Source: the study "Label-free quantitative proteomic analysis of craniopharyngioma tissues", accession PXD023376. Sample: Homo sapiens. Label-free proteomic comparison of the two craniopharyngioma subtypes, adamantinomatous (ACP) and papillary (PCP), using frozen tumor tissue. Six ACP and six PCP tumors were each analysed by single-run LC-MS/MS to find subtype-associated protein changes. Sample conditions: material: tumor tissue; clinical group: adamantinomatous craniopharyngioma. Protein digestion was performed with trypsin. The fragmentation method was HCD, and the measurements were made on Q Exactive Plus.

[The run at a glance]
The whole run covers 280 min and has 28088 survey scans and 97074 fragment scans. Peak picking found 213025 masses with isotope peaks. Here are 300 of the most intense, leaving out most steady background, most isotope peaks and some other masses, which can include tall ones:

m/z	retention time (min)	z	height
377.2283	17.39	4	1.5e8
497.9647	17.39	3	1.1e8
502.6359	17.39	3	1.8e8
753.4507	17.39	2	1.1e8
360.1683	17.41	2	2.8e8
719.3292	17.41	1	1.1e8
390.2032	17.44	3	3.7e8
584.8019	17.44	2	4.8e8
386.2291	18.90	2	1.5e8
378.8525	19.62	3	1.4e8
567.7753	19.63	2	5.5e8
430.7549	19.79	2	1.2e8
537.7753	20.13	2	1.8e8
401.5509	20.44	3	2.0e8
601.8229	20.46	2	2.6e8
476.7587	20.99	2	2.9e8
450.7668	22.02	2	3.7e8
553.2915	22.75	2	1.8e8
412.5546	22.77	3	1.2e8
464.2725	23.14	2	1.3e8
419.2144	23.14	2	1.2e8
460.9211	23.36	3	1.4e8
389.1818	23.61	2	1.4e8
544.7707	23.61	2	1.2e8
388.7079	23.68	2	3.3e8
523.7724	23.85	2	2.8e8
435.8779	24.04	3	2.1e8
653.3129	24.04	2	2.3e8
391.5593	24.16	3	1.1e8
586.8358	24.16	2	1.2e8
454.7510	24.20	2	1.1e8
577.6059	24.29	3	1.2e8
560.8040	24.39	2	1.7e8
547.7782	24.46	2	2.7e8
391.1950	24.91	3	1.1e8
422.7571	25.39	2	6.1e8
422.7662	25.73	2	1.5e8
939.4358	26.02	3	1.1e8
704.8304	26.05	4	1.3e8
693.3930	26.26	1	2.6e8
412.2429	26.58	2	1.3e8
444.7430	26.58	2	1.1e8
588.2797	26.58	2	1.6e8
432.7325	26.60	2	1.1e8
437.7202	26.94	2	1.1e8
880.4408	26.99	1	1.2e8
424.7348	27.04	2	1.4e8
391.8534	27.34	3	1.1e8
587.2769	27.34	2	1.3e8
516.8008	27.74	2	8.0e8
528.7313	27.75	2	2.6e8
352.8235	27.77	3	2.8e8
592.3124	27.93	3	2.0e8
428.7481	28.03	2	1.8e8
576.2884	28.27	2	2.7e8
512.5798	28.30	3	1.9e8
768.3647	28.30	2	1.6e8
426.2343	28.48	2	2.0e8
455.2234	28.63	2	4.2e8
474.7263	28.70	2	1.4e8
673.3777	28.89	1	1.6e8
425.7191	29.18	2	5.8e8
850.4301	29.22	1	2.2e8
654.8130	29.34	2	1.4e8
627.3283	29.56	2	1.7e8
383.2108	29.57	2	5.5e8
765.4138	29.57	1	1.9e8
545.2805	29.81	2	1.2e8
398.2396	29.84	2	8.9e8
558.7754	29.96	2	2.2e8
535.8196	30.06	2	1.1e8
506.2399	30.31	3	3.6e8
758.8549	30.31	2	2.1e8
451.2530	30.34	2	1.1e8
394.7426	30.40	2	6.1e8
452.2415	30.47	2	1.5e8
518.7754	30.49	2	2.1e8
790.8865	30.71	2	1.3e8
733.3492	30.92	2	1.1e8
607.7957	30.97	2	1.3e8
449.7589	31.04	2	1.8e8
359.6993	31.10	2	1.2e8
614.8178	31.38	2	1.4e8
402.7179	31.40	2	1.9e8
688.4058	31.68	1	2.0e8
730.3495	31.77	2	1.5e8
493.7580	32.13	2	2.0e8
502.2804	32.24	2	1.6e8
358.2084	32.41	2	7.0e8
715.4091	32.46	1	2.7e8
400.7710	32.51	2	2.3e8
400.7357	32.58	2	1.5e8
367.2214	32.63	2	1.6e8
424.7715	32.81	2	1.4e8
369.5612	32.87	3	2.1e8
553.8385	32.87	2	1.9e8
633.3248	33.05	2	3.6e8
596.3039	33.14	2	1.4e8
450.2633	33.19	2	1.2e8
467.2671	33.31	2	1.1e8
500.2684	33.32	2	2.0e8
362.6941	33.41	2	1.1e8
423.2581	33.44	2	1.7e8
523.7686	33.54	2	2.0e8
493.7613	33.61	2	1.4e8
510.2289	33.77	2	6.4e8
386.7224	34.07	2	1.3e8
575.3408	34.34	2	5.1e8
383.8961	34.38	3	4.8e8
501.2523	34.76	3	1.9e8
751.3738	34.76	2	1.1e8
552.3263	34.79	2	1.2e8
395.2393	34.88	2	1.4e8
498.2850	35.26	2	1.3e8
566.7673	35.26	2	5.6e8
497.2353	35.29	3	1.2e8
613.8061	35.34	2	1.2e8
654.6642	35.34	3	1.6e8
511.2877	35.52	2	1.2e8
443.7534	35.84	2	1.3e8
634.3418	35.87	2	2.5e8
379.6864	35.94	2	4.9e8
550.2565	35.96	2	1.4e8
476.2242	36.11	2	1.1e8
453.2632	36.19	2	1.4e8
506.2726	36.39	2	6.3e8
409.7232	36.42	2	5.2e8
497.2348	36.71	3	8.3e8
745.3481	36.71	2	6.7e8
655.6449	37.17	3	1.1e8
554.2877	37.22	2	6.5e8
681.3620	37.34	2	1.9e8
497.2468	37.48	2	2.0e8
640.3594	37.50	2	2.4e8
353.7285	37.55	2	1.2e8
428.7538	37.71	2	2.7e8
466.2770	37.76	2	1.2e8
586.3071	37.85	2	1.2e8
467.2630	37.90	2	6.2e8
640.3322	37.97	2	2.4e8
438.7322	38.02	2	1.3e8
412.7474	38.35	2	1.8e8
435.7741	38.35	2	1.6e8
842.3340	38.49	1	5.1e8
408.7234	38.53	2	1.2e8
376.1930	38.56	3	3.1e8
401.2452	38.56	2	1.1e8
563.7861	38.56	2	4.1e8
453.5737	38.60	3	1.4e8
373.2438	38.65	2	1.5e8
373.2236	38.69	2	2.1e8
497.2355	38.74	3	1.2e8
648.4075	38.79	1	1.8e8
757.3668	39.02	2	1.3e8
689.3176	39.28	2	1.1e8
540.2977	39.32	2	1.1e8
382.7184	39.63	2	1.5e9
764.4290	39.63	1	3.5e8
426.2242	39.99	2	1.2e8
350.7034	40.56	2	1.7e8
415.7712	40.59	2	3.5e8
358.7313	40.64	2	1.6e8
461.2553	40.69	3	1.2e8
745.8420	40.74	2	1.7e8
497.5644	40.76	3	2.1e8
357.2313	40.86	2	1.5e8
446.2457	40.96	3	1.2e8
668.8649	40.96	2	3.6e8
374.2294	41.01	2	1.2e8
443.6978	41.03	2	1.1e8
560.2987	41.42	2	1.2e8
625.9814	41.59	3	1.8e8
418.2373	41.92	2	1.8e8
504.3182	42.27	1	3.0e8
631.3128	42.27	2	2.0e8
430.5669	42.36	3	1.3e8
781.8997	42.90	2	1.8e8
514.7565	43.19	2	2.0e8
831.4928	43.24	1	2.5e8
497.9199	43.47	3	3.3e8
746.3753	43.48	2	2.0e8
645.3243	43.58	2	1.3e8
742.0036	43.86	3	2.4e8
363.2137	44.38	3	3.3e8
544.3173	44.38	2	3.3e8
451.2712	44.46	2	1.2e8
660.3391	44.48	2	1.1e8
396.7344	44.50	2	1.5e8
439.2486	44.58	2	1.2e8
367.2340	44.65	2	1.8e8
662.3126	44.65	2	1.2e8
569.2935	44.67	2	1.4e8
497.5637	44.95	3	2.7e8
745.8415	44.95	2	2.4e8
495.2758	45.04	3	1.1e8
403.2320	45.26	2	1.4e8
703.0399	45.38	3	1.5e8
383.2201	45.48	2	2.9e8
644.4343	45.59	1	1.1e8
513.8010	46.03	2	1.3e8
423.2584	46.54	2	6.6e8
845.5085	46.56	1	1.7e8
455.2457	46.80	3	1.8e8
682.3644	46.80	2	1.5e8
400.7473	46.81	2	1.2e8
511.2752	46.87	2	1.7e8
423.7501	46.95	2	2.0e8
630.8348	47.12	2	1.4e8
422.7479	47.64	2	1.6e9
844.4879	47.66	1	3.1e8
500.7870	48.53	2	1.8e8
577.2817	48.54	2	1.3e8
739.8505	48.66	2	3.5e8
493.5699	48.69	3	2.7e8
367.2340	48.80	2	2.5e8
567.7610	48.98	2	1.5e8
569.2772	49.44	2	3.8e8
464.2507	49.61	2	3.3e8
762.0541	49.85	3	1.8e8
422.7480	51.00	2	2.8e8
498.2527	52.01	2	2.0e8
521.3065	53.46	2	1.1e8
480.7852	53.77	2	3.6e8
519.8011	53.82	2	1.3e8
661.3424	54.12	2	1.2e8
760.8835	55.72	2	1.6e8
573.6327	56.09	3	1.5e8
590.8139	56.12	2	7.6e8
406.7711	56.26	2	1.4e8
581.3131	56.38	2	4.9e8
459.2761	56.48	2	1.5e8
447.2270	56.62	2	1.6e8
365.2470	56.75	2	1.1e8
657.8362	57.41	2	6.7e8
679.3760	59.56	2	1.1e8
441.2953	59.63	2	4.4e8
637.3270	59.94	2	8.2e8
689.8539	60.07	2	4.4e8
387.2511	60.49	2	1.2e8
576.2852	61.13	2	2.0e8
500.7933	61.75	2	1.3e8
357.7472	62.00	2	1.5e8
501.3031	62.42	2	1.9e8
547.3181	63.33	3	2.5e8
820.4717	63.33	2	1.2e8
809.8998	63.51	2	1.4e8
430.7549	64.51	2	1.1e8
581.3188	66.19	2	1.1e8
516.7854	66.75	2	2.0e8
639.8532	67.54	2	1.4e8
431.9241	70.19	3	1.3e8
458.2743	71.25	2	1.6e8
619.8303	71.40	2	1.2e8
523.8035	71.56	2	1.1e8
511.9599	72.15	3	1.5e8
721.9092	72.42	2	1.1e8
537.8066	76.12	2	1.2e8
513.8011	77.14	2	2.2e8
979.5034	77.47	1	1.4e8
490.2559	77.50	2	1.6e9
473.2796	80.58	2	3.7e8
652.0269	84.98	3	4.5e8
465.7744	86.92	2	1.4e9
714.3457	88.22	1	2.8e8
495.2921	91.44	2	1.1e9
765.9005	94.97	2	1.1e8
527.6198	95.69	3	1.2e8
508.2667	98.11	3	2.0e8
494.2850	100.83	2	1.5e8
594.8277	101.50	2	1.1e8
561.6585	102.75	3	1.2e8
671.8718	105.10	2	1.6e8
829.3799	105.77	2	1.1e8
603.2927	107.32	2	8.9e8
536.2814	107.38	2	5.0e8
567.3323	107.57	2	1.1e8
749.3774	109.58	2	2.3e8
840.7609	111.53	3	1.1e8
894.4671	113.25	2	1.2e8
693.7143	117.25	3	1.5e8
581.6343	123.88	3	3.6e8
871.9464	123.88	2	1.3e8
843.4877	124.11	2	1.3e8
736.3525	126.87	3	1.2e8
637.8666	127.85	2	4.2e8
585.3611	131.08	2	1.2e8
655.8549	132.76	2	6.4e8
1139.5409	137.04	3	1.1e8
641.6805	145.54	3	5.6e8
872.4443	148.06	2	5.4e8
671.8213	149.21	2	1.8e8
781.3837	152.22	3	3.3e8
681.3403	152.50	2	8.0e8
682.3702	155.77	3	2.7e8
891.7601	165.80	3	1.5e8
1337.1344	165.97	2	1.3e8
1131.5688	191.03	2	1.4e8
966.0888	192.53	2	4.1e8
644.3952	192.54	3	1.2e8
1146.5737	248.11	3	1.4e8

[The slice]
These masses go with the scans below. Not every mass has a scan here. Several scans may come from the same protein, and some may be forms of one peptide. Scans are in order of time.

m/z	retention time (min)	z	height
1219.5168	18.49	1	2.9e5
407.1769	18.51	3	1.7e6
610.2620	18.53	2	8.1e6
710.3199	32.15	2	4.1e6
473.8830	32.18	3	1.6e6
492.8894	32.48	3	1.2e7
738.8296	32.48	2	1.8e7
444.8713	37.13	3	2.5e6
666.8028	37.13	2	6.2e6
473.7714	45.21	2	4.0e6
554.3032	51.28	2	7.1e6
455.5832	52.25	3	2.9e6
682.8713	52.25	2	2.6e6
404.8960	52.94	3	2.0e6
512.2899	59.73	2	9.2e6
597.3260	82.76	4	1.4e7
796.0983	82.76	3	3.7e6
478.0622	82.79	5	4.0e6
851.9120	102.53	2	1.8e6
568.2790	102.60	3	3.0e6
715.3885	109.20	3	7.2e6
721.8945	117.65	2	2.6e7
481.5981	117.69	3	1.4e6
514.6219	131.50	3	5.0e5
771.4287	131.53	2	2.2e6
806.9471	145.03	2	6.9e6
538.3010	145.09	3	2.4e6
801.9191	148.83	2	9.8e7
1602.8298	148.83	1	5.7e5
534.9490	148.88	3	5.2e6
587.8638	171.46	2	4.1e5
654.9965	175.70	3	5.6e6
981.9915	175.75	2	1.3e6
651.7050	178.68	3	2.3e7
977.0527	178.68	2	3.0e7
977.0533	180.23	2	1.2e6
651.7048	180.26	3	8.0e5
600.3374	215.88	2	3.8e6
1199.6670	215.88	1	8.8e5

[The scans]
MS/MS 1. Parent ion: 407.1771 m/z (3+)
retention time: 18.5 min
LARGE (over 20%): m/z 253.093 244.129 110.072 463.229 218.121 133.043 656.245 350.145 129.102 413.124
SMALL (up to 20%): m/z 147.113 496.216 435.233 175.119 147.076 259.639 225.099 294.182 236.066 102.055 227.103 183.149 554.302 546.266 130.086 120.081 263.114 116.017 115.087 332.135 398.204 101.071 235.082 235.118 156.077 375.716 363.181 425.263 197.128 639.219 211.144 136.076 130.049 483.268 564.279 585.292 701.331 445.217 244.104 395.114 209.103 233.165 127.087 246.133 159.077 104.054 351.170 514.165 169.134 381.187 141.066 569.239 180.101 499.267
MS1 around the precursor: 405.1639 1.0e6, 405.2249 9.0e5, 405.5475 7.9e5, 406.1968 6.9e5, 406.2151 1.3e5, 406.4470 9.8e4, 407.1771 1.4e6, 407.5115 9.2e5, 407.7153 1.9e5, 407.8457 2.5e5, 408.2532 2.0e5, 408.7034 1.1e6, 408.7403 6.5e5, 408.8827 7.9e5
Labelled peaks: {"147.076": "y1", "244.129": "y2", "381.187": "y3", "496.216": "y4", "656.245": "y5", "253.093": "b2", "350.145": "b3", "463.229": "b4", "564.279": "b5", "130.049": "y1-NH3", "227.103": "y2-NH3", "639.219": "y5-NH3", "235.082": "b2-H2O", "332.135": "b3-H2O", "445.217": "b4-H2O", "546.266": "b5-H2O", "225.099": "a2", "435.233": "a4", "183.149": "int(PL-CO)", "211.144": "int(PL)", "235.118": "int(HP)", "413.124": "int(C[Carbamidomethyl]DH)", "101.071": "Q immonium", "110.072": "H immonium", "133.043": "C(cam) immonium"}
Proposed sequence: DHPLTC[Carbamidomethyl]DHPQ
ID confidence: confident
Protein: Lutropin subunit beta (LHB, P01229)

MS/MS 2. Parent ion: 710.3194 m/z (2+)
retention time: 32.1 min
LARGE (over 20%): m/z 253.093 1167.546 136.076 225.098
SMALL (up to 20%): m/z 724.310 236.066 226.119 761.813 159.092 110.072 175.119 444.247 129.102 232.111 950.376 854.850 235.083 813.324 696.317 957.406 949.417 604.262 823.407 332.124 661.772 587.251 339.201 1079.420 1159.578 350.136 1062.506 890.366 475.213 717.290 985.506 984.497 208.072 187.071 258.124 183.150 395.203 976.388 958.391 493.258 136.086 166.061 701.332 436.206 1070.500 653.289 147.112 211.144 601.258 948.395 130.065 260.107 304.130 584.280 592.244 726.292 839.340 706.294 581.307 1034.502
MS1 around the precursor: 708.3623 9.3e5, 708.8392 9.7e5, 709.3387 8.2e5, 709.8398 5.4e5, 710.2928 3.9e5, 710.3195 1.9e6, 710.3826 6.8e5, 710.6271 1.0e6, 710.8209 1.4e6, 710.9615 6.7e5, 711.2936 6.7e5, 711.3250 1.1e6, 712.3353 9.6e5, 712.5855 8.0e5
Against scan 1, this peptide measures about 200.11 Da heavier. The peaks in common include that scan's b2. Moved by the same mass: scan 1's y2 to 444.247 (y4 here), y3 to 581.307 (y5 here).
Labelled peaks: {"444.247": "y4", "581.307": "y5", "957.406": "y8", "1070.500": "y9", "1167.546": "y10", "584.280": "y10^2", "253.093": "b2", "724.310": "b6", "839.340": "b7", "976.388": "b8", "601.258": "b10^2", "235.083": "b2-H2O", "706.294": "b6-H2O", "958.391": "b8-H2O", "592.244": "b10-H2O^2", "225.098": "a2", "696.317": "a6", "948.395": "a8", "183.150": "int(PL-CO)", "211.144": "int(PL)", "226.119": "int(PQ)", "339.201": "int(PQL)", "587.251": "int(PLTC[Carbamidomethyl]D)", "110.072": "H immonium"}
Proposed sequence: DHPLTC[Carbamidomethyl]DHPQLS
ID confidence: confident
Protein: Lutropin subunit beta (LHB, P01229)

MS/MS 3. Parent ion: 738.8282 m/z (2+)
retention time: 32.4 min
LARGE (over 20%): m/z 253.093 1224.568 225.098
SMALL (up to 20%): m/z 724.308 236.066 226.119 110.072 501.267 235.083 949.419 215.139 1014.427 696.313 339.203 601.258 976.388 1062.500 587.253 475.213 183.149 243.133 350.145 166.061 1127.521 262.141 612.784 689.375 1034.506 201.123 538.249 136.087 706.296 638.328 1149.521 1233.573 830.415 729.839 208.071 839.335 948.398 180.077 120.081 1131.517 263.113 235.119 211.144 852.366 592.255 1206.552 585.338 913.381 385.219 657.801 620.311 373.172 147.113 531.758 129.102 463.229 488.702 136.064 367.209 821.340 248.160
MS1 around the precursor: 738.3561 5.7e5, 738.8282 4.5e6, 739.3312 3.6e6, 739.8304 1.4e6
Compared with scan 2, the neutral mass is about 57.02 Da heavier. Recurring here: that scan's b2, b6, b7, b8 and b10^2. Shifted by that mass: that scan's y4 to 501.267 (y5 here), y5 to 638.328 (y6 here), y8 to 1014.427 (y9 here), y9 to 1127.521 (y10 here), y10 to 1224.568 (y11 here).
Labelled peaks: {"501.267": "y5", "638.328": "y6", "913.381": "y8", "1014.427": "y9", "1127.521": "y10", "1224.568": "y11", "612.784": "y11^2", "253.093": "b2", "350.145": "b3", "463.229": "b4", "724.308": "b6", "839.335": "b7", "976.388": "b8", "488.702": "b8^2", "601.258": "b10^2", "657.801": "b11^2", "620.311": "y6-H2O", "1206.552": "y11-H2O", "235.083": "b2-H2O", "706.296": "b6-H2O", "592.255": "b10-H2O^2", "225.098": "a2", "696.313": "a6", "948.398": "a8", "183.149": "int(PL-CO)", "201.123": "int(LS)", "211.144": "int(PL)", "215.139": "int(LT)", "226.119": "int(PQ)", "235.119": "int(HP)", "339.203": "int(PQL)", "587.253": "int(PLTC[Carbamidomethyl]D)", "110.072": "H immonium"}
Proposed sequence: DHPLTC[Carbamidomethyl]DHPQLSG
ID confidence: confident
Protein: Lutropin subunit beta (LHB, P01229)

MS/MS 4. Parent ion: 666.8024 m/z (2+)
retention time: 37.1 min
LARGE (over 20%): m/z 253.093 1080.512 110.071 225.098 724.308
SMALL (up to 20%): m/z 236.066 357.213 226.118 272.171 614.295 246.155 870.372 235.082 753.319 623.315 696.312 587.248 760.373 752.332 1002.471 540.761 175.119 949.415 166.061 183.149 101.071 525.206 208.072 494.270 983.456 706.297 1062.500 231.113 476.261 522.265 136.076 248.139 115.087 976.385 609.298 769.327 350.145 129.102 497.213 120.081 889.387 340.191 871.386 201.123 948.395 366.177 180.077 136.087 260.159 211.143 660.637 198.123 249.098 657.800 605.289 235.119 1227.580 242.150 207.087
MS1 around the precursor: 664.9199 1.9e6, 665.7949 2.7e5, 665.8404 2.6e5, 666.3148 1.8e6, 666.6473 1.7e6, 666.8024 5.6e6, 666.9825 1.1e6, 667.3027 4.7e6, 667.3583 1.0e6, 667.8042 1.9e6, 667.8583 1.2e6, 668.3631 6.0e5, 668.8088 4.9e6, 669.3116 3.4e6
Compared with scan 2, the neutral mass is about 87.03 Da lighter. The peaks in common include scan 2's b2, b6 and b8. Moved by the same mass: scan 2's y4 to 357.213 (y3 here), y5 to 494.270 (y4 here), y8 to 870.372 (y7 here), y9 to 983.456 (y8 here), y10 to 1080.512 (y9 here).
Labelled peaks: {"260.159": "y2", "357.213": "y3", "494.270": "y4", "609.298": "y5", "769.327": "y6", "870.372": "y7", "983.456": "y8", "1080.512": "y9", "540.761": "y9^2", "253.093": "b2", "350.145": "b3", "724.308": "b6", "976.385": "b8", "242.150": "y2-H2O", "476.261": "y4-H2O", "1062.500": "y9-H2O", "235.082": "b2-H2O", "706.297": "b6-H2O", "225.098": "a2", "696.312": "a6", "948.395": "a8", "657.800": "p-H2O^2", "183.149": "int(PL-CO)", "198.123": "int(PQ-CO)", "211.143": "int(PL)", "226.118": "int(PQ)", "235.119": "int(HP)", "587.248": "int(PLTC[Carbamidomethyl]D)", "101.071": "Q immonium", "110.071": "H immonium"}
Proposed sequence: DHPLTC[Carbamidomethyl]DHPQL
ID confidence: confident
Protein: Lutropin subunit beta (LHB, P01229)

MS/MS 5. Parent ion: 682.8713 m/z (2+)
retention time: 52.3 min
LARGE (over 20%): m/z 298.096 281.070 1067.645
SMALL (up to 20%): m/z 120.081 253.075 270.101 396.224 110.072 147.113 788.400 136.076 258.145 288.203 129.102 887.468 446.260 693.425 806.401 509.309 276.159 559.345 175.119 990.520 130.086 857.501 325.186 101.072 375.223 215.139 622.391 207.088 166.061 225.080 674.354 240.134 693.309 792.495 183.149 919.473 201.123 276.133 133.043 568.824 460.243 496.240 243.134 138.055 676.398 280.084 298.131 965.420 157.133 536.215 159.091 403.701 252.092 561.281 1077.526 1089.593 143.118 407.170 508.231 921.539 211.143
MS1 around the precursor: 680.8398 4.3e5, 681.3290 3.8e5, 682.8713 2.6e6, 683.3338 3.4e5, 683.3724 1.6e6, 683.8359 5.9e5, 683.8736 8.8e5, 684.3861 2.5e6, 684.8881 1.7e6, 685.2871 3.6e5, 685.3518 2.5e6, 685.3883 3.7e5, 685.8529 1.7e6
Labelled peaks: {"147.113": "y1", "276.159": "y2", "375.223": "y3", "446.260": "y4", "559.345": "y5", "857.501": "y8", "1067.645": "y10", "298.096": "b2", "508.231": "b4", "693.309": "b6", "806.401": "b7", "403.701": "b7^2", "919.473": "b8", "460.243": "b8^2", "990.520": "b9", "1089.593": "b10", "129.102": "y1-H2O", "130.086": "y1-NH3", "258.145": "y2-H2O", "280.084": "b2-H2O", "788.400": "b7-H2O", "133.043": "a1", "270.101": "a2", "674.354": "p-NH3^2", "183.149": "int(PI-CO)", "211.143": "int(PI)", "325.186": "int(PIN)", "396.224": "int(PINA)", "509.309": "int(PINAI)", "622.391": "int(PINAIL)", "110.072": "H immonium"}
Proposed sequence: C[Carbamidomethyl]HPINAILAVEK
ID confidence: confident
Protein: Lutropin subunit beta (LHB, P01229)

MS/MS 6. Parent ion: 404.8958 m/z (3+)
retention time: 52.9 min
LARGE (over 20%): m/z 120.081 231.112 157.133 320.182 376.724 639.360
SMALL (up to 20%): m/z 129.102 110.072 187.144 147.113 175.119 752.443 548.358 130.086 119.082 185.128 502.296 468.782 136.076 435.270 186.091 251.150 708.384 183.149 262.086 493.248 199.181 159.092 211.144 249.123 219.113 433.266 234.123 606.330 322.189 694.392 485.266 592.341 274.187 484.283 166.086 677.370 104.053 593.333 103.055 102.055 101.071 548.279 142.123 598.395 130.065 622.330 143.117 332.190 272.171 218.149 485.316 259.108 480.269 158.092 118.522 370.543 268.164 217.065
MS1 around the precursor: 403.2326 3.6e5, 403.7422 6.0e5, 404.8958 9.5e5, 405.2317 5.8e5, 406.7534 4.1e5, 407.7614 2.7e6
Labelled peaks: {"147.113": "y1", "502.296": "y4", "639.360": "y5", "320.182": "y5^2", "752.443": "y6", "376.724": "y6^2", "433.266": "y7^2", "468.782": "y8^2", "129.102": "y1-H2O", "130.086": "y1-NH3", "485.266": "y4-NH3", "622.330": "y5-NH3", "259.108": "b2-H2O", "102.055": "a1", "249.123": "a2", "157.133": "int(AI-CO)", "185.128": "int(AI)", "219.113": "int(FA)", "251.150": "int(LH)", "435.270": "int(AILH)", "493.248": "int(LHQN)", "101.071": "Q immonium", "110.072": "H immonium", "120.081": "F immonium"}
Proposed sequence: EFAILHQNLK
ID confidence: confident
Protein: Sorting nexin-27 (SNX27, Q96L92)

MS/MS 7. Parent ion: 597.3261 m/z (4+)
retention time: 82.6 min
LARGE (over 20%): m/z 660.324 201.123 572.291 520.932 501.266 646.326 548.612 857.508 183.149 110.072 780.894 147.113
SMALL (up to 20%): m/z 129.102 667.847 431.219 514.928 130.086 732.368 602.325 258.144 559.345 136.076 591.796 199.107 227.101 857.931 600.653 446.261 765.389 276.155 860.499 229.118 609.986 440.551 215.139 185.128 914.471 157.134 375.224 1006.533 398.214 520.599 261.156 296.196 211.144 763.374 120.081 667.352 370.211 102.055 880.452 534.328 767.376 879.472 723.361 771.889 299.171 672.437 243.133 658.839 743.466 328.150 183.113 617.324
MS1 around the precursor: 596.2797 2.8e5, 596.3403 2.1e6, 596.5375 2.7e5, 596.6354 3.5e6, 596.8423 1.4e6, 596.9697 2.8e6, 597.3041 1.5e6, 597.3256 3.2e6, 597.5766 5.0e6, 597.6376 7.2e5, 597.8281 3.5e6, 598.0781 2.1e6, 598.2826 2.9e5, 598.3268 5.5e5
Relative to scan 5, this peptide measures about 1021.55 Da heavier. The peaks in common include scan 5's y1, y2, y3, y4, y5 and y8. Shifted by that mass, divided by the ion's charge: scan 5's b7^2 to 914.471 (b15^2 here).
Labelled peaks: {"147.113": "y1", "276.155": "y2", "375.224": "y3", "446.261": "y4", "559.345": "y5", "743.466": "y7", "857.508": "y8", "534.328": "y10^2", "370.211": "b6^2", "591.796": "b9^2", "660.324": "b10^2", "440.551": "b10^3", "765.389": "b12^2", "548.612": "b13^3", "857.931": "b14^2", "572.291": "b14^3", "914.471": "b15^2", "609.986": "b15^3", "1006.533": "b17^2", "129.102": "y1-H2O", "130.086": "y1-NH3", "258.144": "y2-H2O", "157.134": "int(AI-CO)", "183.149": "int(PL-CO)", "185.128": "int(AI)", "199.107": "int(EP-CO)", "201.123": "int(VE-CO)", "211.144": "int(PL)", "227.101": "int(EP)", "229.118": "int(VE)", "299.171": "int(INA)", "102.055": "E immonium", "110.072": "H immonium"}
Proposed sequence: SREPLRPWC[Carbamidomethyl]HPINAILAVEK
ID confidence: confident
Protein: Lutropin subunit beta (LHB, P01229)

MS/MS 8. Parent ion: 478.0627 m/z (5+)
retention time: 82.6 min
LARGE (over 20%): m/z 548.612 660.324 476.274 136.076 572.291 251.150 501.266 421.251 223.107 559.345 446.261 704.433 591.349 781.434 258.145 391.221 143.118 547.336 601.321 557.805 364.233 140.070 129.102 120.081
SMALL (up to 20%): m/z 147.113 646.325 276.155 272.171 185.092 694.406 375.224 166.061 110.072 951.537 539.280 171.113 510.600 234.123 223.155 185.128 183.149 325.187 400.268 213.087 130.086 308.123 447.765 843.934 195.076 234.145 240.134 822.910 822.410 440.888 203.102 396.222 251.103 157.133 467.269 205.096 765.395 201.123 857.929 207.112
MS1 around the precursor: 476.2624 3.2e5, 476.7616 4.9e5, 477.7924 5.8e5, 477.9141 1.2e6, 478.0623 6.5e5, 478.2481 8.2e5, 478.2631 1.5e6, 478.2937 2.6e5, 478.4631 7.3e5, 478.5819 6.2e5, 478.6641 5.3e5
Same neutral mass as scan 7, in a different charge state and at about the same time. Recurring here: that scan's b13^3, b14^2, b14^3, y1, y2, y3, y4 and y5.
Labelled peaks: {"147.113": "y1", "276.155": "y2", "375.224": "y3", "446.261": "y4", "559.345": "y5", "660.324": "b10^2", "765.395": "b12^2", "510.600": "b12^3", "822.410": "b13^2", "548.612": "b13^3", "857.929": "b14^2", "572.291": "b14^3", "129.102": "y1-H2O", "130.086": "y1-NH3", "258.145": "y2-H2O", "325.187": "int(PIN)", "396.222": "int(PINA)", "110.072": "H immonium", "822.910": "b13^2 13C"}
Proposed sequence: SREPLRPWC[Carbamidomethyl]HPINAILAVEK
ID confidence: probable
Protein: Lutropin subunit beta (LHB, P01229)

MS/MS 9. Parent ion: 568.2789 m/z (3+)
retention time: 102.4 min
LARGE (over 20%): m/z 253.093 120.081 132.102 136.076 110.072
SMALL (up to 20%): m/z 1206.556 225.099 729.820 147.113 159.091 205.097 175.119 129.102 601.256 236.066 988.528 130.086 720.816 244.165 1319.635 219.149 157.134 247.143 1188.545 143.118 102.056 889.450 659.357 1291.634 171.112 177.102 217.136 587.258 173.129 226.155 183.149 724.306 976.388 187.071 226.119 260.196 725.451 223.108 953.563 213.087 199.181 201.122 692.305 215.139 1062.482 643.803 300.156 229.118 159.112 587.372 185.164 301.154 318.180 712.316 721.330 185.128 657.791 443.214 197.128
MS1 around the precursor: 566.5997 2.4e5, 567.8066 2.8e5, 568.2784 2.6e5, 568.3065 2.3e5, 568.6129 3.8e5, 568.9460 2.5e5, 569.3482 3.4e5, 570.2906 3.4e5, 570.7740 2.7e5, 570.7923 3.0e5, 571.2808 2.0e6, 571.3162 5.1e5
Compared with scan 3, this peptide measures about 226.17 Da heavier. The peaks in common include scan 3's b2, b6, b8, b10^2 and b11^2.
Labelled peaks: {"132.102": "y1", "253.093": "b2", "724.306": "b6", "976.388": "b8", "601.256": "b10^2", "657.791": "b11^2", "729.820": "b13^2", "692.305": "b12-H2O^2", "720.816": "b13-H2O^2", "225.099": "a2", "110.072": "H immonium"}
Proposed sequence: DHPLTC[Carbamidomethyl]DHPQLSGLL
ID confidence: confident
Protein: Lutropin subunit beta (LHB, P01229)

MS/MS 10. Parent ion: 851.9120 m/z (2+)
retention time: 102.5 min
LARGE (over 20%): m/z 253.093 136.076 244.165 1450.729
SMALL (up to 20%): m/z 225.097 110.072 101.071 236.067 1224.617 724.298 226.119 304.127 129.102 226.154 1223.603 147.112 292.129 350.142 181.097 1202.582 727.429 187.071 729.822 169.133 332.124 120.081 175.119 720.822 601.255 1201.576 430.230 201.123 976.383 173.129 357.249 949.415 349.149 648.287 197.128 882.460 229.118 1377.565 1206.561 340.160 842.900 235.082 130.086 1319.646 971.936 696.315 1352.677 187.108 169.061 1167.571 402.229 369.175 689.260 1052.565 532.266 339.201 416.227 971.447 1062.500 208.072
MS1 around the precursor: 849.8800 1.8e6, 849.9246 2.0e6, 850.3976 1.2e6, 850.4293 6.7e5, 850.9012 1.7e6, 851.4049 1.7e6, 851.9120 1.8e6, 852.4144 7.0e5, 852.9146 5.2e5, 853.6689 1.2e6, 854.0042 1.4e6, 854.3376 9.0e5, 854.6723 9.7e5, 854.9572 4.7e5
The same neutral mass as scan 9, at another charge and at about the same time. Shared peaks include that scan's b2, b6, b8, b10^2 and b13^2.
Labelled peaks: {"727.429": "y7", "1450.729": "y13", "253.093": "b2", "350.142": "b3", "724.298": "b6", "976.383": "b8", "601.255": "b10^2", "729.822": "b13^2", "235.082": "b2-H2O", "720.822": "b13-H2O^2", "225.097": "a2", "842.900": "p-H2O^2", "339.201": "int(PQL)", "101.071": "Q immonium", "110.072": "H immonium"}
Proposed sequence: DHPLTC[Carbamidomethyl]DHPQLSGLL
ID confidence: likely
Protein: Lutropin subunit beta (LHB, P01229), if the peptide is right

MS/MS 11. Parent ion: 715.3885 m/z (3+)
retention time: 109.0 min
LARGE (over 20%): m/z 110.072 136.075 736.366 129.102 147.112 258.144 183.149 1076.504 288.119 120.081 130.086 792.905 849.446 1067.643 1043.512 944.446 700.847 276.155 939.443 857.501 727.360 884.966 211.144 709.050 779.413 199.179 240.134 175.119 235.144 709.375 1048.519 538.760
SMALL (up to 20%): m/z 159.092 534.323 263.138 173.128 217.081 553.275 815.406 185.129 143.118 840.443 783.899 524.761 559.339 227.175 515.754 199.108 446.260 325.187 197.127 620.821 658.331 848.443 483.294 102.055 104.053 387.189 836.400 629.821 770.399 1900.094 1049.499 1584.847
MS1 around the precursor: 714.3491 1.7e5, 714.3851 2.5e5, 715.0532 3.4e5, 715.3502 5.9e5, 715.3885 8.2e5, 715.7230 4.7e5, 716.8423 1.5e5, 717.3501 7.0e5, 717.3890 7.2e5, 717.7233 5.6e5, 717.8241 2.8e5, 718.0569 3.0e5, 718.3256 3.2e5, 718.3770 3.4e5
Labelled peaks: {"147.112": "y1", "276.155": "y2", "446.260": "y4", "559.339": "y5", "857.501": "y8", "1067.643": "y10", "534.323": "y10^2", "779.413": "b6", "939.443": "b7", "1076.504": "b8", "538.760": "b8^2", "700.847": "b11^2", "736.366": "b12^2", "792.905": "b13^2", "849.446": "b14^2", "884.966": "b15^2", "129.102": "y1-H2O", "130.086": "y1-NH3", "258.144": "y2-H2O", "240.134": "b4-NH3^2", "727.360": "b12-H2O^2", "783.899": "b13-H2O^2", "840.443": "b14-H2O^2", "102.055": "a1", "199.108": "a2", "709.050": "p-H2O^3", "709.375": "p-NH3^3", "183.149": "int(PL-CO)", "185.129": "int(AI)", "199.179": "int(IL-CO)", "211.144": "int(PL)", "227.175": "int(IL)", "325.187": "int(PIN)", "110.072": "H immonium", "159.092": "W immonium"}
Proposed sequence: EPLRPWC[Carbamidomethyl]HPINAILAVEK picked at isotope +1
ID confidence: confident
Protein: Lutropin subunit beta (LHB, P01229)

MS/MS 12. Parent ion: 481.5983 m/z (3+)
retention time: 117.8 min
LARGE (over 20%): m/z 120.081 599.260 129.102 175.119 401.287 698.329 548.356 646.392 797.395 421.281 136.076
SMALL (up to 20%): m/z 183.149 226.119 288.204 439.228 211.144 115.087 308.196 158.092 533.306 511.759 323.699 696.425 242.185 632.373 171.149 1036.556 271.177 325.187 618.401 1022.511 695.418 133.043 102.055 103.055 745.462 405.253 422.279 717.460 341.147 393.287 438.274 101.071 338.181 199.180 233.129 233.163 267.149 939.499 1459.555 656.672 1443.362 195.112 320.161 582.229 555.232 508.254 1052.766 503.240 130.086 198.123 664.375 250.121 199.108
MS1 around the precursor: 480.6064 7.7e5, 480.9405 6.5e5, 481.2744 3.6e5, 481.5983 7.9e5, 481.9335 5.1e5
Labelled peaks: {"175.119": "y1", "338.181": "y2", "439.228": "y3", "599.260": "y4", "698.329": "y5", "797.395": "y6", "1022.511": "y8", "511.759": "y8^2", "211.144": "b2", "308.196": "b3", "421.281": "b4", "646.392": "b6", "745.462": "b7", "158.092": "y1-NH3", "582.229": "y4-NH3", "503.240": "y8-NH3^2", "183.149": "a2", "393.287": "a4", "618.401": "a6", "717.460": "a7", "195.112": "int(PP)", "198.123": "int(PQ-CO)", "226.119": "int(PQ)", "325.187": "int(PQV)", "438.274": "int(LPQV)", "533.306": "int(PPLPQ)", "632.373": "int(PPLPQV)", "101.071": "Q immonium", "133.043": "C(cam) immonium", "136.076": "Y immonium"}
Proposed sequence: LPPLPQVVC[Carbamidomethyl]TYR
ID confidence: confident
Protein: Lutropin subunit beta (LHB, P01229)

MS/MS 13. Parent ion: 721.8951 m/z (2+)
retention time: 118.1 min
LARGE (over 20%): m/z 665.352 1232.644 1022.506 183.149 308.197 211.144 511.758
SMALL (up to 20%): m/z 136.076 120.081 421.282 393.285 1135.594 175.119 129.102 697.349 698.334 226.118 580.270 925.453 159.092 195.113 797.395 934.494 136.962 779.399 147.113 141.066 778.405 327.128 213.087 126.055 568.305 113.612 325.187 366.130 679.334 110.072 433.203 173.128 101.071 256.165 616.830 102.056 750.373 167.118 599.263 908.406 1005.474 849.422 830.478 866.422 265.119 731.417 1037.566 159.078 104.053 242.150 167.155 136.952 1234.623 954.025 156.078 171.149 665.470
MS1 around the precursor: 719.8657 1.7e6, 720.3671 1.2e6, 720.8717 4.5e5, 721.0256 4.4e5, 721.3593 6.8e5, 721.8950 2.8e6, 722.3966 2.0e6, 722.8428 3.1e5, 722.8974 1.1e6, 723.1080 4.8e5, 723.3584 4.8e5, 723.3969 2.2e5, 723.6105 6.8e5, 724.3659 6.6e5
Same neutral mass as scan 12, at another charge and at about the same time. Shared peaks include that scan's b3, b4, y1, y4, y5, y6, y8 and y8^2.
Labelled peaks: {"175.119": "y1", "599.263": "y4", "698.334": "y5", "797.395": "y6", "925.453": "y7", "1022.506": "y8", "511.758": "y8^2", "1135.594": "y9", "568.305": "y9^2", "1232.644": "y10", "616.830": "y10^2", "665.352": "y11^2", "211.144": "b2", "308.197": "b3", "421.282": "b4", "779.399": "y6-H2O", "1005.474": "y8-NH3", "183.149": "a2", "393.285": "a4", "167.118": "int(PP-CO)", "195.113": "int(PP)", "226.118": "int(PQ)", "265.119": "int(TY)", "325.187": "int(PQV)", "101.071": "Q immonium", "136.076": "Y immonium"}
Proposed sequence: LPPLPQVVC[Carbamidomethyl]TYR
ID confidence: confident
Protein: Lutropin subunit beta (LHB, P01229)

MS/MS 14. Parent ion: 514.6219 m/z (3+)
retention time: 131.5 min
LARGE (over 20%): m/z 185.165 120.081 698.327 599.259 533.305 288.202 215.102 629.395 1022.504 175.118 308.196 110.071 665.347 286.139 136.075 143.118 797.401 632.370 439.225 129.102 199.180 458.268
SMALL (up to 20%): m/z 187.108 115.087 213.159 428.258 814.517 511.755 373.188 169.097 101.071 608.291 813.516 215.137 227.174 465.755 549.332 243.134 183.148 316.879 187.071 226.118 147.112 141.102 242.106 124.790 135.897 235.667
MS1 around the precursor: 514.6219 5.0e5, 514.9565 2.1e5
Relative to scan 13, the neutral mass is about 99.07 Da heavier. The peaks in common include that scan's y1, y4, y5, y6, y8, y8^2 and y11^2.
Labelled peaks: {"175.118": "y1", "439.225": "y3", "599.259": "y4", "698.327": "y5", "797.401": "y6", "1022.504": "y8", "511.755": "y8^2", "665.347": "y11^2", "213.159": "b2", "185.165": "a2", "308.196": "int(LPP)", "533.305": "int(PPLPQ)", "632.370": "int(PPLPQV)", "101.071": "Q immonium", "136.075": "Y immonium"}
Proposed sequence: VLPPLPQVVC[Carbamidomethyl]TYR
ID confidence: confident
Protein: Lutropin subunit beta (LHB, P01229)

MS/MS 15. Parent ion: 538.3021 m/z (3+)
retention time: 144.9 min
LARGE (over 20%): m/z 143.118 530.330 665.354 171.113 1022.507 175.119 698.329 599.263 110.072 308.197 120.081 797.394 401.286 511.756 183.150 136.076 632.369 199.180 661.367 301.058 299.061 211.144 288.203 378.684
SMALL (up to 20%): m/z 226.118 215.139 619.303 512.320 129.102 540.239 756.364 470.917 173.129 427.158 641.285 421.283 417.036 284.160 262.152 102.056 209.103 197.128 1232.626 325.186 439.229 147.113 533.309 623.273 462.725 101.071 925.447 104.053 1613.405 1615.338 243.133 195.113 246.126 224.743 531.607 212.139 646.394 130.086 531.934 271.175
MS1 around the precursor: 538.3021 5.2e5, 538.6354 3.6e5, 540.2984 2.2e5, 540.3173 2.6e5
Compared with scan 14, the neutral mass is about 71.04 Da heavier. The peaks in common include scan 14's y1, y3, y4, y5, y6, y8, y8^2 and y11^2.
Labelled peaks: {"175.119": "y1", "439.229": "y3", "599.263": "y4", "698.329": "y5", "797.394": "y6", "925.447": "y7", "1022.507": "y8", "511.756": "y8^2", "665.354": "y11^2", "171.113": "b2", "143.118": "a2", "183.150": "int(LP-CO)", "195.113": "int(PP)", "211.144": "int(LP)", "226.118": "int(PQ)", "308.197": "int(LPP)", "325.186": "int(PQV)", "421.283": "int(LPPL)", "533.309": "int(PPLPQ)", "101.071": "Q immonium", "136.076": "Y immonium"}
Proposed sequence: AVLPPLPQVVC[Carbamidomethyl]TYR
ID confidence: confident
Protein: Lutropin subunit beta (LHB, P01229)

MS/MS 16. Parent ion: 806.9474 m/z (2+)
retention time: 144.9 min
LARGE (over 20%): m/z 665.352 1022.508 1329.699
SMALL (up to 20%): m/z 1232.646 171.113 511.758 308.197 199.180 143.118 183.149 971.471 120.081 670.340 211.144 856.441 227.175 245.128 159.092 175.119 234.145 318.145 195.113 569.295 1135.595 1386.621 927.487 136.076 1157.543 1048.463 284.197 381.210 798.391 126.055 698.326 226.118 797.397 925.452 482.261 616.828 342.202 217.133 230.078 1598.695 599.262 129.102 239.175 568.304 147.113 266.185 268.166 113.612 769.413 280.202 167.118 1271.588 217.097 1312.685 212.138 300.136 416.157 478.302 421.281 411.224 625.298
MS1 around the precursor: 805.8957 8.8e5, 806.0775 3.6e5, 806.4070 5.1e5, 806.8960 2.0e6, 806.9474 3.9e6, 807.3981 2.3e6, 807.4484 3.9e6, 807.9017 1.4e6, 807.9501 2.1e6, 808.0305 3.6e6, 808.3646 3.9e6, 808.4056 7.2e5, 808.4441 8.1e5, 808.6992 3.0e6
Same neutral mass as scan 15, in a different charge state and at about the same time. Shared peaks include that scan's y1, y4, y5, y6, y7, y8, y8^2 and y11^2.
Labelled peaks: {"175.119": "y1", "599.262": "y4", "698.326": "y5", "797.397": "y6", "925.452": "y7", "1022.508": "y8", "511.758": "y8^2", "1135.595": "y9", "568.304": "y9^2", "1232.646": "y10", "616.828": "y10^2", "1329.699": "y11", "665.352": "y11^2", "171.113": "b2", "284.197": "b3", "478.302": "b5", "266.185": "b3-H2O", "143.118": "a2", "167.118": "int(PP-CO)", "183.149": "int(LP-CO)", "195.113": "int(PP)", "211.144": "int(LP)", "226.118": "int(PQ)", "308.197": "int(LPP)", "421.281": "int(LPPL)", "136.076": "Y immonium"}
Proposed sequence: AVLPPLPQVVC[Carbamidomethyl]TYR
ID confidence: confident
Protein: Lutropin subunit beta (LHB, P01229)

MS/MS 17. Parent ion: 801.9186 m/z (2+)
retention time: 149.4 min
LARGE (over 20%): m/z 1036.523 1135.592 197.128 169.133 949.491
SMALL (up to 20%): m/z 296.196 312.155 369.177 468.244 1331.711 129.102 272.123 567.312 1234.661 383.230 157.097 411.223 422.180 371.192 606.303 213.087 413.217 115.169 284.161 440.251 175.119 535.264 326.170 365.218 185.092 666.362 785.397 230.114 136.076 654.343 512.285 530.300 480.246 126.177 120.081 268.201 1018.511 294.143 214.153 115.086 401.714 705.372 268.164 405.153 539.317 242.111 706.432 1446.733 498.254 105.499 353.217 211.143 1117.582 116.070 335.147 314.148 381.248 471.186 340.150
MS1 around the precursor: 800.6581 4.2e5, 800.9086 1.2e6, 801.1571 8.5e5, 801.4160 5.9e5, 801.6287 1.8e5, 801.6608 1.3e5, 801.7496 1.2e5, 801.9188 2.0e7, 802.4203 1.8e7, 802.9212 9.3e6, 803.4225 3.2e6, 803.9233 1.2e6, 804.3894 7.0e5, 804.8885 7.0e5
Labelled peaks: {"175.119": "y1", "335.147": "y2", "422.180": "y3", "535.264": "y4", "606.303": "y5", "705.372": "y6", "401.714": "y7^2", "949.491": "y8", "1036.523": "y9", "1135.592": "y10", "1234.661": "y11", "1331.711": "y12", "666.362": "y12^2", "1446.733": "y13", "157.097": "b2", "272.123": "b3", "369.177": "b4", "468.244": "b5", "567.312": "b6", "654.343": "b7", "405.153": "y3-NH3", "785.397": "y7-NH3", "1018.511": "y9-H2O", "1117.582": "y10-H2O", "129.102": "a2", "440.251": "a5", "539.317": "a6", "169.133": "int(PV-CO)", "185.092": "int(DP-CO)", "197.128": "int(PV)", "213.087": "int(DP)", "268.164": "int(PVA)", "296.196": "int(PVV)", "312.155": "int(VDP)", "381.248": "int(PVAL)", "383.230": "int(PVVS)", "411.223": "int(VDPV)", "530.300": "int(PVVSF)", "120.081": "F immonium"}
Proposed sequence: GVDPVVSFPVALSC[Carbamidomethyl]R
ID confidence: confident
Protein: Lutropin subunit beta (LHB, P01229)

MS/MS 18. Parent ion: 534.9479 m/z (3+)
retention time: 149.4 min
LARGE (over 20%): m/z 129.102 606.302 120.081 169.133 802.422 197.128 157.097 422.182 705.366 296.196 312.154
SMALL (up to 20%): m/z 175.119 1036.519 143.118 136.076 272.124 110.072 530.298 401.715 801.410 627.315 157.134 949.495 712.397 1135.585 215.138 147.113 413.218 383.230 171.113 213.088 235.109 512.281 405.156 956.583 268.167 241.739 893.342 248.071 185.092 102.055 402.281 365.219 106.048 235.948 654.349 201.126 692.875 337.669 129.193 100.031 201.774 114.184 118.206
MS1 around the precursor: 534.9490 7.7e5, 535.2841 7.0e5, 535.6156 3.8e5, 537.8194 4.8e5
The same neutral mass as scan 17, at another charge and at about the same time. Recurring here: that scan's y1, y3, y5, y6, y7^2, y8, y9 and y10.
Labelled peaks: {"175.119": "y1", "422.182": "y3", "606.302": "y5", "705.366": "y6", "802.422": "y7", "401.715": "y7^2", "949.495": "y8", "1036.519": "y9", "1135.585": "y10", "157.097": "b2", "272.124": "b3", "654.349": "b7", "801.410": "b8", "405.156": "y3-NH3", "129.102": "a2", "143.118": "int(VA-CO)", "169.133": "int(PV-CO)", "171.113": "int(VA)", "185.092": "int(DP-CO)", "197.128": "int(PV)", "213.088": "int(DP)", "235.109": "int(SF)", "248.071": "int(SC[Carbamidomethyl])", "268.167": "int(PVA)", "296.196": "int(PVV)", "312.154": "int(VDP)", "383.230": "int(PVVS)", "530.298": "int(PVVSF)", "120.081": "F immonium"}
Proposed sequence: GVDPVVSFPVALSC[Carbamidomethyl]R
ID confidence: confident
Protein: Lutropin subunit beta (LHB, P01229)

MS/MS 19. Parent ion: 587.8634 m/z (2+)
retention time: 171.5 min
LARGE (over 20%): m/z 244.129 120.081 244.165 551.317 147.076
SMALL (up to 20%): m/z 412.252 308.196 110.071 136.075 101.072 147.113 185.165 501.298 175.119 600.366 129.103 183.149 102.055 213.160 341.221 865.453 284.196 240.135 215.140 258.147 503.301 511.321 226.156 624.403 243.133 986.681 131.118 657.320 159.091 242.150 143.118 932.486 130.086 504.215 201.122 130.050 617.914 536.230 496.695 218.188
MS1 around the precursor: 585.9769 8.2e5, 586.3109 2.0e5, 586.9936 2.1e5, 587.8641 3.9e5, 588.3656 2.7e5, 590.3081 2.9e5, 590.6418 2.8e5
Labelled peaks: {"147.076": "y1", "244.129": "y2", "551.317": "y5", "213.160": "b2", "341.221": "b3", "412.252": "b4", "511.321": "b5", "624.403": "b6", "130.050": "y1-NH3", "185.165": "a2", "284.196": "int(AVL)", "308.196": "int(LPP)", "101.072": "Q immonium"}
Proposed sequence: VLQAVLPPLPQ
ID confidence: confident
Protein: Lutropin subunit beta (LHB, P01229)

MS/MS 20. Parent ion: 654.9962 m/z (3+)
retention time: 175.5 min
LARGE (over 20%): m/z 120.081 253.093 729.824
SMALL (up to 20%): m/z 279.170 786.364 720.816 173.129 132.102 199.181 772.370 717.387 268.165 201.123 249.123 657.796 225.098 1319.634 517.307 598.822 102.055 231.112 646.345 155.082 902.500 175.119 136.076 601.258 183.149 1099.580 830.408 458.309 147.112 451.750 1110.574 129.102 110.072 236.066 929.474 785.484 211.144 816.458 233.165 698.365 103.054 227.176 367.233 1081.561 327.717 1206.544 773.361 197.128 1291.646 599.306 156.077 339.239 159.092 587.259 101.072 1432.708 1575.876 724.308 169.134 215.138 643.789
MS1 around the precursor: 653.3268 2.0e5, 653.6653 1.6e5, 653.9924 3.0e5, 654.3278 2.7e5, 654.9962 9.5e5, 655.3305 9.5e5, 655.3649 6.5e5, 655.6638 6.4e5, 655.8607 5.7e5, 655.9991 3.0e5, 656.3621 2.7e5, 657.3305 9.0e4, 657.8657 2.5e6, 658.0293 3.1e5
Relative to scan 9, the neutral mass is about 260.15 Da heavier. The peaks in common include scan 9's b2, b6, b10^2, b11^2, b13^2 and y1.
Labelled peaks: {"132.102": "y1", "279.170": "y2", "253.093": "b2", "724.308": "b6", "601.258": "b10^2", "657.796": "b11^2", "729.824": "b13^2", "786.364": "b14^2", "720.816": "b13-H2O^2", "225.098": "a2", "173.129": "int(LS-CO)", "197.128": "int(LT-H2O)", "199.181": "int(LL-CO)", "201.123": "int(LS)", "215.138": "int(LT)", "227.176": "int(LL)", "101.072": "Q immonium", "110.072": "H immonium", "120.081": "F immonium"}
Proposed sequence: DHPLTC[Carbamidomethyl]DHPQLSGLLFL
ID confidence: confident
Protein: Lutropin subunit beta (LHB, P01229)
Further peaks fit a co-eluting peptide: LPGLVFLYMEK (2+, m/z 655.37): y1 147.112, b2 211.144, b3 268.165, y6 830.408, y7 929.474, y9 1099.580

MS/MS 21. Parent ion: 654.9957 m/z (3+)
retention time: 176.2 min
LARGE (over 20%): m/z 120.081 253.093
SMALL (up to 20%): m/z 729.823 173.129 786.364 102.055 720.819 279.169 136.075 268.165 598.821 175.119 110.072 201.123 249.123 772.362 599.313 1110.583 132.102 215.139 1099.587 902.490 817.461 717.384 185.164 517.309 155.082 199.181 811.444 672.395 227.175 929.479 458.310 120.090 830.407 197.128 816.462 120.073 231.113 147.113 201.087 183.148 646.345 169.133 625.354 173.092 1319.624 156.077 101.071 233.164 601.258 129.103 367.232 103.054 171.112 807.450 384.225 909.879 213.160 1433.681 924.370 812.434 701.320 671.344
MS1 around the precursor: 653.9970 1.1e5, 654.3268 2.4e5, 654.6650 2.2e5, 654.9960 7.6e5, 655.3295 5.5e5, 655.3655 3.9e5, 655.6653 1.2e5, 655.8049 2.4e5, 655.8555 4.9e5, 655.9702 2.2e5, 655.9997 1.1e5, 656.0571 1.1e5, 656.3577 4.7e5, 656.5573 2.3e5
The same precursor as scan 20. Shared peaks include that scan's b2, b10^2, b13^2, b14^2, y1 and y2.
Labelled peaks: {"132.102": "y1", "279.169": "y2", "253.093": "b2", "601.258": "b10^2", "701.320": "b12^2", "729.823": "b13^2", "786.364": "b14^2", "720.819": "b13-H2O^2", "171.112": "int(GL)", "173.129": "int(LS-CO)", "197.128": "int(LT-H2O)", "199.181": "int(LL-CO)", "201.123": "int(LS)", "215.139": "int(LT)", "227.175": "int(LL)", "101.071": "Q immonium", "110.072": "H immonium", "120.081": "F immonium"}
Proposed sequence: DHPLTC[Carbamidomethyl]DHPQLSGLLFL
ID confidence: probable
Protein: Lutropin subunit beta (LHB, P01229)

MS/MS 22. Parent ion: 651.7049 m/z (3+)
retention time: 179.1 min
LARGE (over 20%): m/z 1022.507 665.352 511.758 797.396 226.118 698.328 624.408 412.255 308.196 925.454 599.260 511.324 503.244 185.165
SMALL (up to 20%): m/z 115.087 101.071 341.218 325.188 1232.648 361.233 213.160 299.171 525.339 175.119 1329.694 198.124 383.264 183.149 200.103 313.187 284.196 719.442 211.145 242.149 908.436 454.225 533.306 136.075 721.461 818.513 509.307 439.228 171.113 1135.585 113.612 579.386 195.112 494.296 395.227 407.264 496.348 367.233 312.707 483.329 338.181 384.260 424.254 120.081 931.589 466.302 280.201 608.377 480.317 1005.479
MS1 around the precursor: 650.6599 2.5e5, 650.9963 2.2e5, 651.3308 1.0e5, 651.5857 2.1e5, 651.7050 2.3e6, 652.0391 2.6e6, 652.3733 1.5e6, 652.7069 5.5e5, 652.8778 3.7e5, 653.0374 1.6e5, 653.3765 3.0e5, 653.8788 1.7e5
Against scan 15, the neutral mass is about 340.21 Da heavier. Shared peaks include scan 15's y3, y4, y5, y6, y7, y8, y8^2 and y11^2. Shifted by that mass: that scan's b2 to 511.324 (b5 here).
Labelled peaks: {"175.119": "y1", "338.181": "y2", "439.228": "y3", "599.260": "y4", "698.328": "y5", "797.396": "y6", "925.454": "y7", "1022.507": "y8", "511.758": "y8^2", "1135.585": "y9", "1232.648": "y10", "1329.694": "y11", "665.352": "y11^2", "213.160": "b2", "341.218": "b3", "412.255": "b4", "511.324": "b5", "624.408": "b6", "721.461": "b7", "818.513": "b8", "931.589": "b9", "908.436": "y7-NH3", "454.225": "y7-H2O^2", "1005.479": "y8-NH3", "503.244": "y8-NH3^2", "395.227": "b4-NH3", "494.296": "b5-NH3", "185.165": "a2", "384.260": "a4", "483.329": "a5", "171.113": "int(AV)", "183.149": "int(LP-CO)", "195.112": "int(PP)", "198.124": "int(PQ-CO)", "200.103": "int(QA)", "211.145": "int(LP)", "226.118": "int(PQ)", "242.149": "int(LQ)", "284.196": "int(AVL)", "299.171": "int(QAV)", "308.196": "int(LPP)", "313.187": "int(LQA)", "325.188": "int(PQV)", "407.264": "int(VLPP)", "424.254": "int(PQVV)", "533.306": "int(PPLPQ)", "101.071": "Q immonium", "136.075": "Y immonium"}
Proposed sequence: VLQAVLPPLPQVVC[Carbamidomethyl]TYR
ID confidence: confident
Protein: Lutropin subunit beta (LHB, P01229)

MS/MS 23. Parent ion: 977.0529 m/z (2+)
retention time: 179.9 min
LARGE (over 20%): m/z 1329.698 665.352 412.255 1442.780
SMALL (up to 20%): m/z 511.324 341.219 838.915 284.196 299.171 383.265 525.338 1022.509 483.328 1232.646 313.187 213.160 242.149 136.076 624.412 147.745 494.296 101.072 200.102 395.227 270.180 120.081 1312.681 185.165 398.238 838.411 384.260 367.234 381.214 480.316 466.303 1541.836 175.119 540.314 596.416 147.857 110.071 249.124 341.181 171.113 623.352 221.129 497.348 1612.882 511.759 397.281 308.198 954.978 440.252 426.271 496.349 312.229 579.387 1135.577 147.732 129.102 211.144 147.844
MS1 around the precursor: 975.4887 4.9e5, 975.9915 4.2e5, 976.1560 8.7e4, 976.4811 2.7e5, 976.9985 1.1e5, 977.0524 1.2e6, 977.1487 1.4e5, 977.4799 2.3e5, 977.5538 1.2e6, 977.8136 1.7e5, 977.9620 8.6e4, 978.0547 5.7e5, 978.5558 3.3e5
The same neutral mass as scan 22, at another charge. Recurring here: scan 22's b5, b6, y1, y8, y8^2, y10, y11 and y11^2.
Labelled peaks: {"175.119": "y1", "1022.509": "y8", "511.759": "y8^2", "1232.646": "y10", "1329.698": "y11", "665.352": "y11^2", "1442.780": "y12", "1612.882": "y14", "213.160": "b2", "341.219": "b3", "412.255": "b4", "511.324": "b5", "624.412": "b6", "1312.681": "y11-NH3", "395.227": "b4-NH3", "494.296": "b5-NH3", "185.165": "a2", "384.260": "a4", "483.328": "a5", "596.416": "a6", "171.113": "int(AV)", "200.102": "int(QA)", "211.144": "int(LP)", "242.149": "int(LQ)", "284.196": "int(AVL)", "299.171": "int(QAV)", "308.198": "int(LPP)", "313.187": "int(LQA)", "101.072": "Q immonium", "136.076": "Y immonium"}
Proposed sequence: VLQAVLPPLPQVVC[Carbamidomethyl]TYR
ID confidence: confident
Protein: Lutropin subunit beta (LHB, P01229)

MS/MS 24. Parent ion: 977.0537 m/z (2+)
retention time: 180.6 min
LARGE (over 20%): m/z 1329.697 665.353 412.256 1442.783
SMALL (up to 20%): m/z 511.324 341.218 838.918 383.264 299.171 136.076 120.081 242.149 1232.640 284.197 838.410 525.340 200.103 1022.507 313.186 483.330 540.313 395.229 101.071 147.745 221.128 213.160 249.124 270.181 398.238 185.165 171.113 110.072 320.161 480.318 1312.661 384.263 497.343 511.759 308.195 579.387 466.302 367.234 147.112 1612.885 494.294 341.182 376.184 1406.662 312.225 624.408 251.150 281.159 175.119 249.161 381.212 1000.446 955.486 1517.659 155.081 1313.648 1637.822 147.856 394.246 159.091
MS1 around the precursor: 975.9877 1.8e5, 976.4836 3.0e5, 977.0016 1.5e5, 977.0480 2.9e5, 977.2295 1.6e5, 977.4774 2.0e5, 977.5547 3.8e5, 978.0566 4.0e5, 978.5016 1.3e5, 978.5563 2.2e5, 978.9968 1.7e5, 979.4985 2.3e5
Same neutral mass as scan 22, at another charge. The peaks in common include scan 22's b5, b6, y1, y8, y8^2, y10, y11 and y11^2.
Labelled peaks: {"175.119": "y1", "1022.507": "y8", "511.759": "y8^2", "1232.640": "y10", "1329.697": "y11", "665.353": "y11^2", "1442.783": "y12", "1612.885": "y14", "213.160": "b2", "341.218": "b3", "412.256": "b4", "511.324": "b5", "624.408": "b6", "1312.661": "y11-NH3", "394.246": "b4-H2O", "395.229": "b4-NH3", "494.294": "b5-NH3", "185.165": "a2", "384.263": "a4", "483.330": "a5", "171.113": "int(AV)", "200.103": "int(QA)", "242.149": "int(LQ)", "284.197": "int(AVL)", "299.171": "int(QAV)", "308.195": "int(LPP)", "313.186": "int(LQA)", "101.071": "Q immonium", "136.076": "Y immonium"}
Proposed sequence: VLQAVLPPLPQVVC[Carbamidomethyl]TYR
ID confidence: confident
Protein: Lutropin subunit beta (LHB, P01229)

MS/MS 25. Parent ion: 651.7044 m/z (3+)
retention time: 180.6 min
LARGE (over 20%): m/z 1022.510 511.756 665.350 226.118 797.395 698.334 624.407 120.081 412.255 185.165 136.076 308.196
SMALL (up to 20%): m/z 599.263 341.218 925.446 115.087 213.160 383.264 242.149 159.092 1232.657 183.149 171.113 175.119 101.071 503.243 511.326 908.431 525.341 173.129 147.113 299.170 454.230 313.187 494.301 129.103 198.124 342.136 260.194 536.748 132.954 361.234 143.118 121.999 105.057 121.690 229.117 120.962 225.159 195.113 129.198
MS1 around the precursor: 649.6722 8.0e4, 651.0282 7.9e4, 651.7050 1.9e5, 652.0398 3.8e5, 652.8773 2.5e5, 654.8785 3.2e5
Same neutral mass as scan 23, in a different charge state. The peaks in common include scan 23's b4, b5, b6, y1, y8, y8^2, y10 and y11^2.
Labelled peaks: {"175.119": "y1", "599.263": "y4", "698.334": "y5", "797.395": "y6", "925.446": "y7", "1022.510": "y8", "511.756": "y8^2", "1232.657": "y10", "665.350": "y11^2", "213.160": "b2", "341.218": "b3", "412.255": "b4", "511.326": "b5", "624.407": "b6", "908.431": "y7-NH3", "454.230": "y7-H2O^2", "503.243": "y8-NH3^2", "494.301": "b5-NH3", "185.165": "a2", "143.118": "int(AV-CO)", "171.113": "int(AV)", "195.113": "int(PP)", "198.124": "int(PQ-CO)", "226.118": "int(PQ)", "242.149": "int(LQ)", "299.170": "int(QAV)", "308.196": "int(LPP)", "313.187": "int(LQA)", "101.071": "Q immonium", "136.076": "Y immonium"}
Proposed sequence: VLQAVLPPLPQVVC[Carbamidomethyl]TYR
ID confidence: confident
Protein: Lutropin subunit beta (LHB, P01229)

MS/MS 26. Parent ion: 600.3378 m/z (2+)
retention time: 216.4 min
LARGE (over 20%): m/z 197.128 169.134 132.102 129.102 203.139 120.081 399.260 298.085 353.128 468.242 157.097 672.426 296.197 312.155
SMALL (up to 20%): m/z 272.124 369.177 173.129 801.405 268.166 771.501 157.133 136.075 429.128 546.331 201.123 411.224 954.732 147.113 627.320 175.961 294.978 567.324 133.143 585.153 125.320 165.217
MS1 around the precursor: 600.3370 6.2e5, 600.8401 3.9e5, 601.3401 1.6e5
Relative to scan 18, this peptide measures about 403.16 Da lighter. The peaks in common include scan 18's b2 and b3. Shifted by that mass: scan 18's y5 to 203.139 (y2 here), y7 to 399.260 (y4 here), y8 to 546.331 (y5 here).
Labelled peaks: {"132.102": "y1", "203.139": "y2", "399.260": "y4", "546.331": "y5", "157.097": "b2", "272.124": "b3", "369.177": "b4", "468.242": "b5", "129.102": "a2", "169.134": "int(PV-CO)", "197.128": "int(PV)", "268.166": "int(PVA)", "296.197": "int(PVV)", "312.155": "int(VDP)", "411.224": "int(VDPV)", "120.081": "F immonium"}
Proposed sequence: GVDPVVSFPVAL
ID confidence: confident
Protein: Lutropin subunit beta (LHB, P01229)

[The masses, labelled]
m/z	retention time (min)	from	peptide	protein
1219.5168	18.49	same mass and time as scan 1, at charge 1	DHPLTC[Carbamidomethyl]DHPQ	LHB
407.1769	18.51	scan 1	DHPLTC[Carbamidomethyl]DHPQ	LHB
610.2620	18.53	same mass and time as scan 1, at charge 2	DHPLTC[Carbamidomethyl]DHPQ	LHB
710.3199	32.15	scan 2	DHPLTC[Carbamidomethyl]DHPQLS	LHB
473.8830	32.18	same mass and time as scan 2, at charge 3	DHPLTC[Carbamidomethyl]DHPQLS	LHB
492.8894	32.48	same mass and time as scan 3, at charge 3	DHPLTC[Carbamidomethyl]DHPQLSG	LHB
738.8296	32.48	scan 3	DHPLTC[Carbamidomethyl]DHPQLSG	LHB
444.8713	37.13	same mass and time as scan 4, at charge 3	DHPLTC[Carbamidomethyl]DHPQL	LHB
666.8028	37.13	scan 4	DHPLTC[Carbamidomethyl]DHPQL	LHB
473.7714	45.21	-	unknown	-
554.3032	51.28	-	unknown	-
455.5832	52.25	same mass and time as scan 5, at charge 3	C[Carbamidomethyl]HPINAILAVEK	LHB
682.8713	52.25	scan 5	C[Carbamidomethyl]HPINAILAVEK	LHB
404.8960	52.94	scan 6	EFAILHQNLK	SNX27
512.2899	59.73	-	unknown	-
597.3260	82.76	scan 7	SREPLRPWC[Carbamidomethyl]HPINAILAVEK	LHB
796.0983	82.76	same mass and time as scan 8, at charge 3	SREPLRPWC[Carbamidomethyl]HPINAILAVEK	LHB
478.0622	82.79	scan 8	SREPLRPWC[Carbamidomethyl]HPINAILAVEK	LHB
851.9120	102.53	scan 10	DHPLTC[Carbamidomethyl]DHPQLSGLL (uncertain)	LHB, if the peptide is right
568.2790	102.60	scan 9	DHPLTC[Carbamidomethyl]DHPQLSGLL	LHB
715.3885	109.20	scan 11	EPLRPWC[Carbamidomethyl]HPINAILAVEK picked at isotope +1	LHB
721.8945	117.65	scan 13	LPPLPQVVC[Carbamidomethyl]TYR	LHB
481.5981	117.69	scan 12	LPPLPQVVC[Carbamidomethyl]TYR	LHB
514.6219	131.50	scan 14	VLPPLPQVVC[Carbamidomethyl]TYR	LHB
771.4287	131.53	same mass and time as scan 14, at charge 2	VLPPLPQVVC[Carbamidomethyl]TYR	LHB
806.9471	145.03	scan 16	AVLPPLPQVVC[Carbamidomethyl]TYR	LHB
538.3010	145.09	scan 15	AVLPPLPQVVC[Carbamidomethyl]TYR	LHB
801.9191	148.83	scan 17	GVDPVVSFPVALSC[Carbamidomethyl]R	LHB
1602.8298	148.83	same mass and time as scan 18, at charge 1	GVDPVVSFPVALSC[Carbamidomethyl]R	LHB
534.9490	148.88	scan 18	GVDPVVSFPVALSC[Carbamidomethyl]R	LHB
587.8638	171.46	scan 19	VLQAVLPPLPQ	LHB
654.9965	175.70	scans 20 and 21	DHPLTC[Carbamidomethyl]DHPQLSGLLFL	LHB
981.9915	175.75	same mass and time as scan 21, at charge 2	DHPLTC[Carbamidomethyl]DHPQLSGLLFL	LHB
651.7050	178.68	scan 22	VLQAVLPPLPQVVC[Carbamidomethyl]TYR	LHB
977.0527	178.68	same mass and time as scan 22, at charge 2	VLQAVLPPLPQVVC[Carbamidomethyl]TYR	LHB
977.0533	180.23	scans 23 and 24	VLQAVLPPLPQVVC[Carbamidomethyl]TYR	LHB
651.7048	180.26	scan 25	VLQAVLPPLPQVVC[Carbamidomethyl]TYR	LHB
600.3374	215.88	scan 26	GVDPVVSFPVAL	LHB
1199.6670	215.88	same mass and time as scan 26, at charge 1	GVDPVVSFPVAL	LHB

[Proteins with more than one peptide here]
- Scans 1, 2, 3, 4, 5, 7, 8, 9, 11, 12, 13, 14, 15, 16, 17, 18, 19, 20, 21, 22, 23, 24, 25 and 26: 16 peptides of Lutropin subunit beta (LHB, P01229). These scans cover residues 21-40, 64-80, 95-109 and 125-141 of its 141 residues. Scan 10 may belong here too.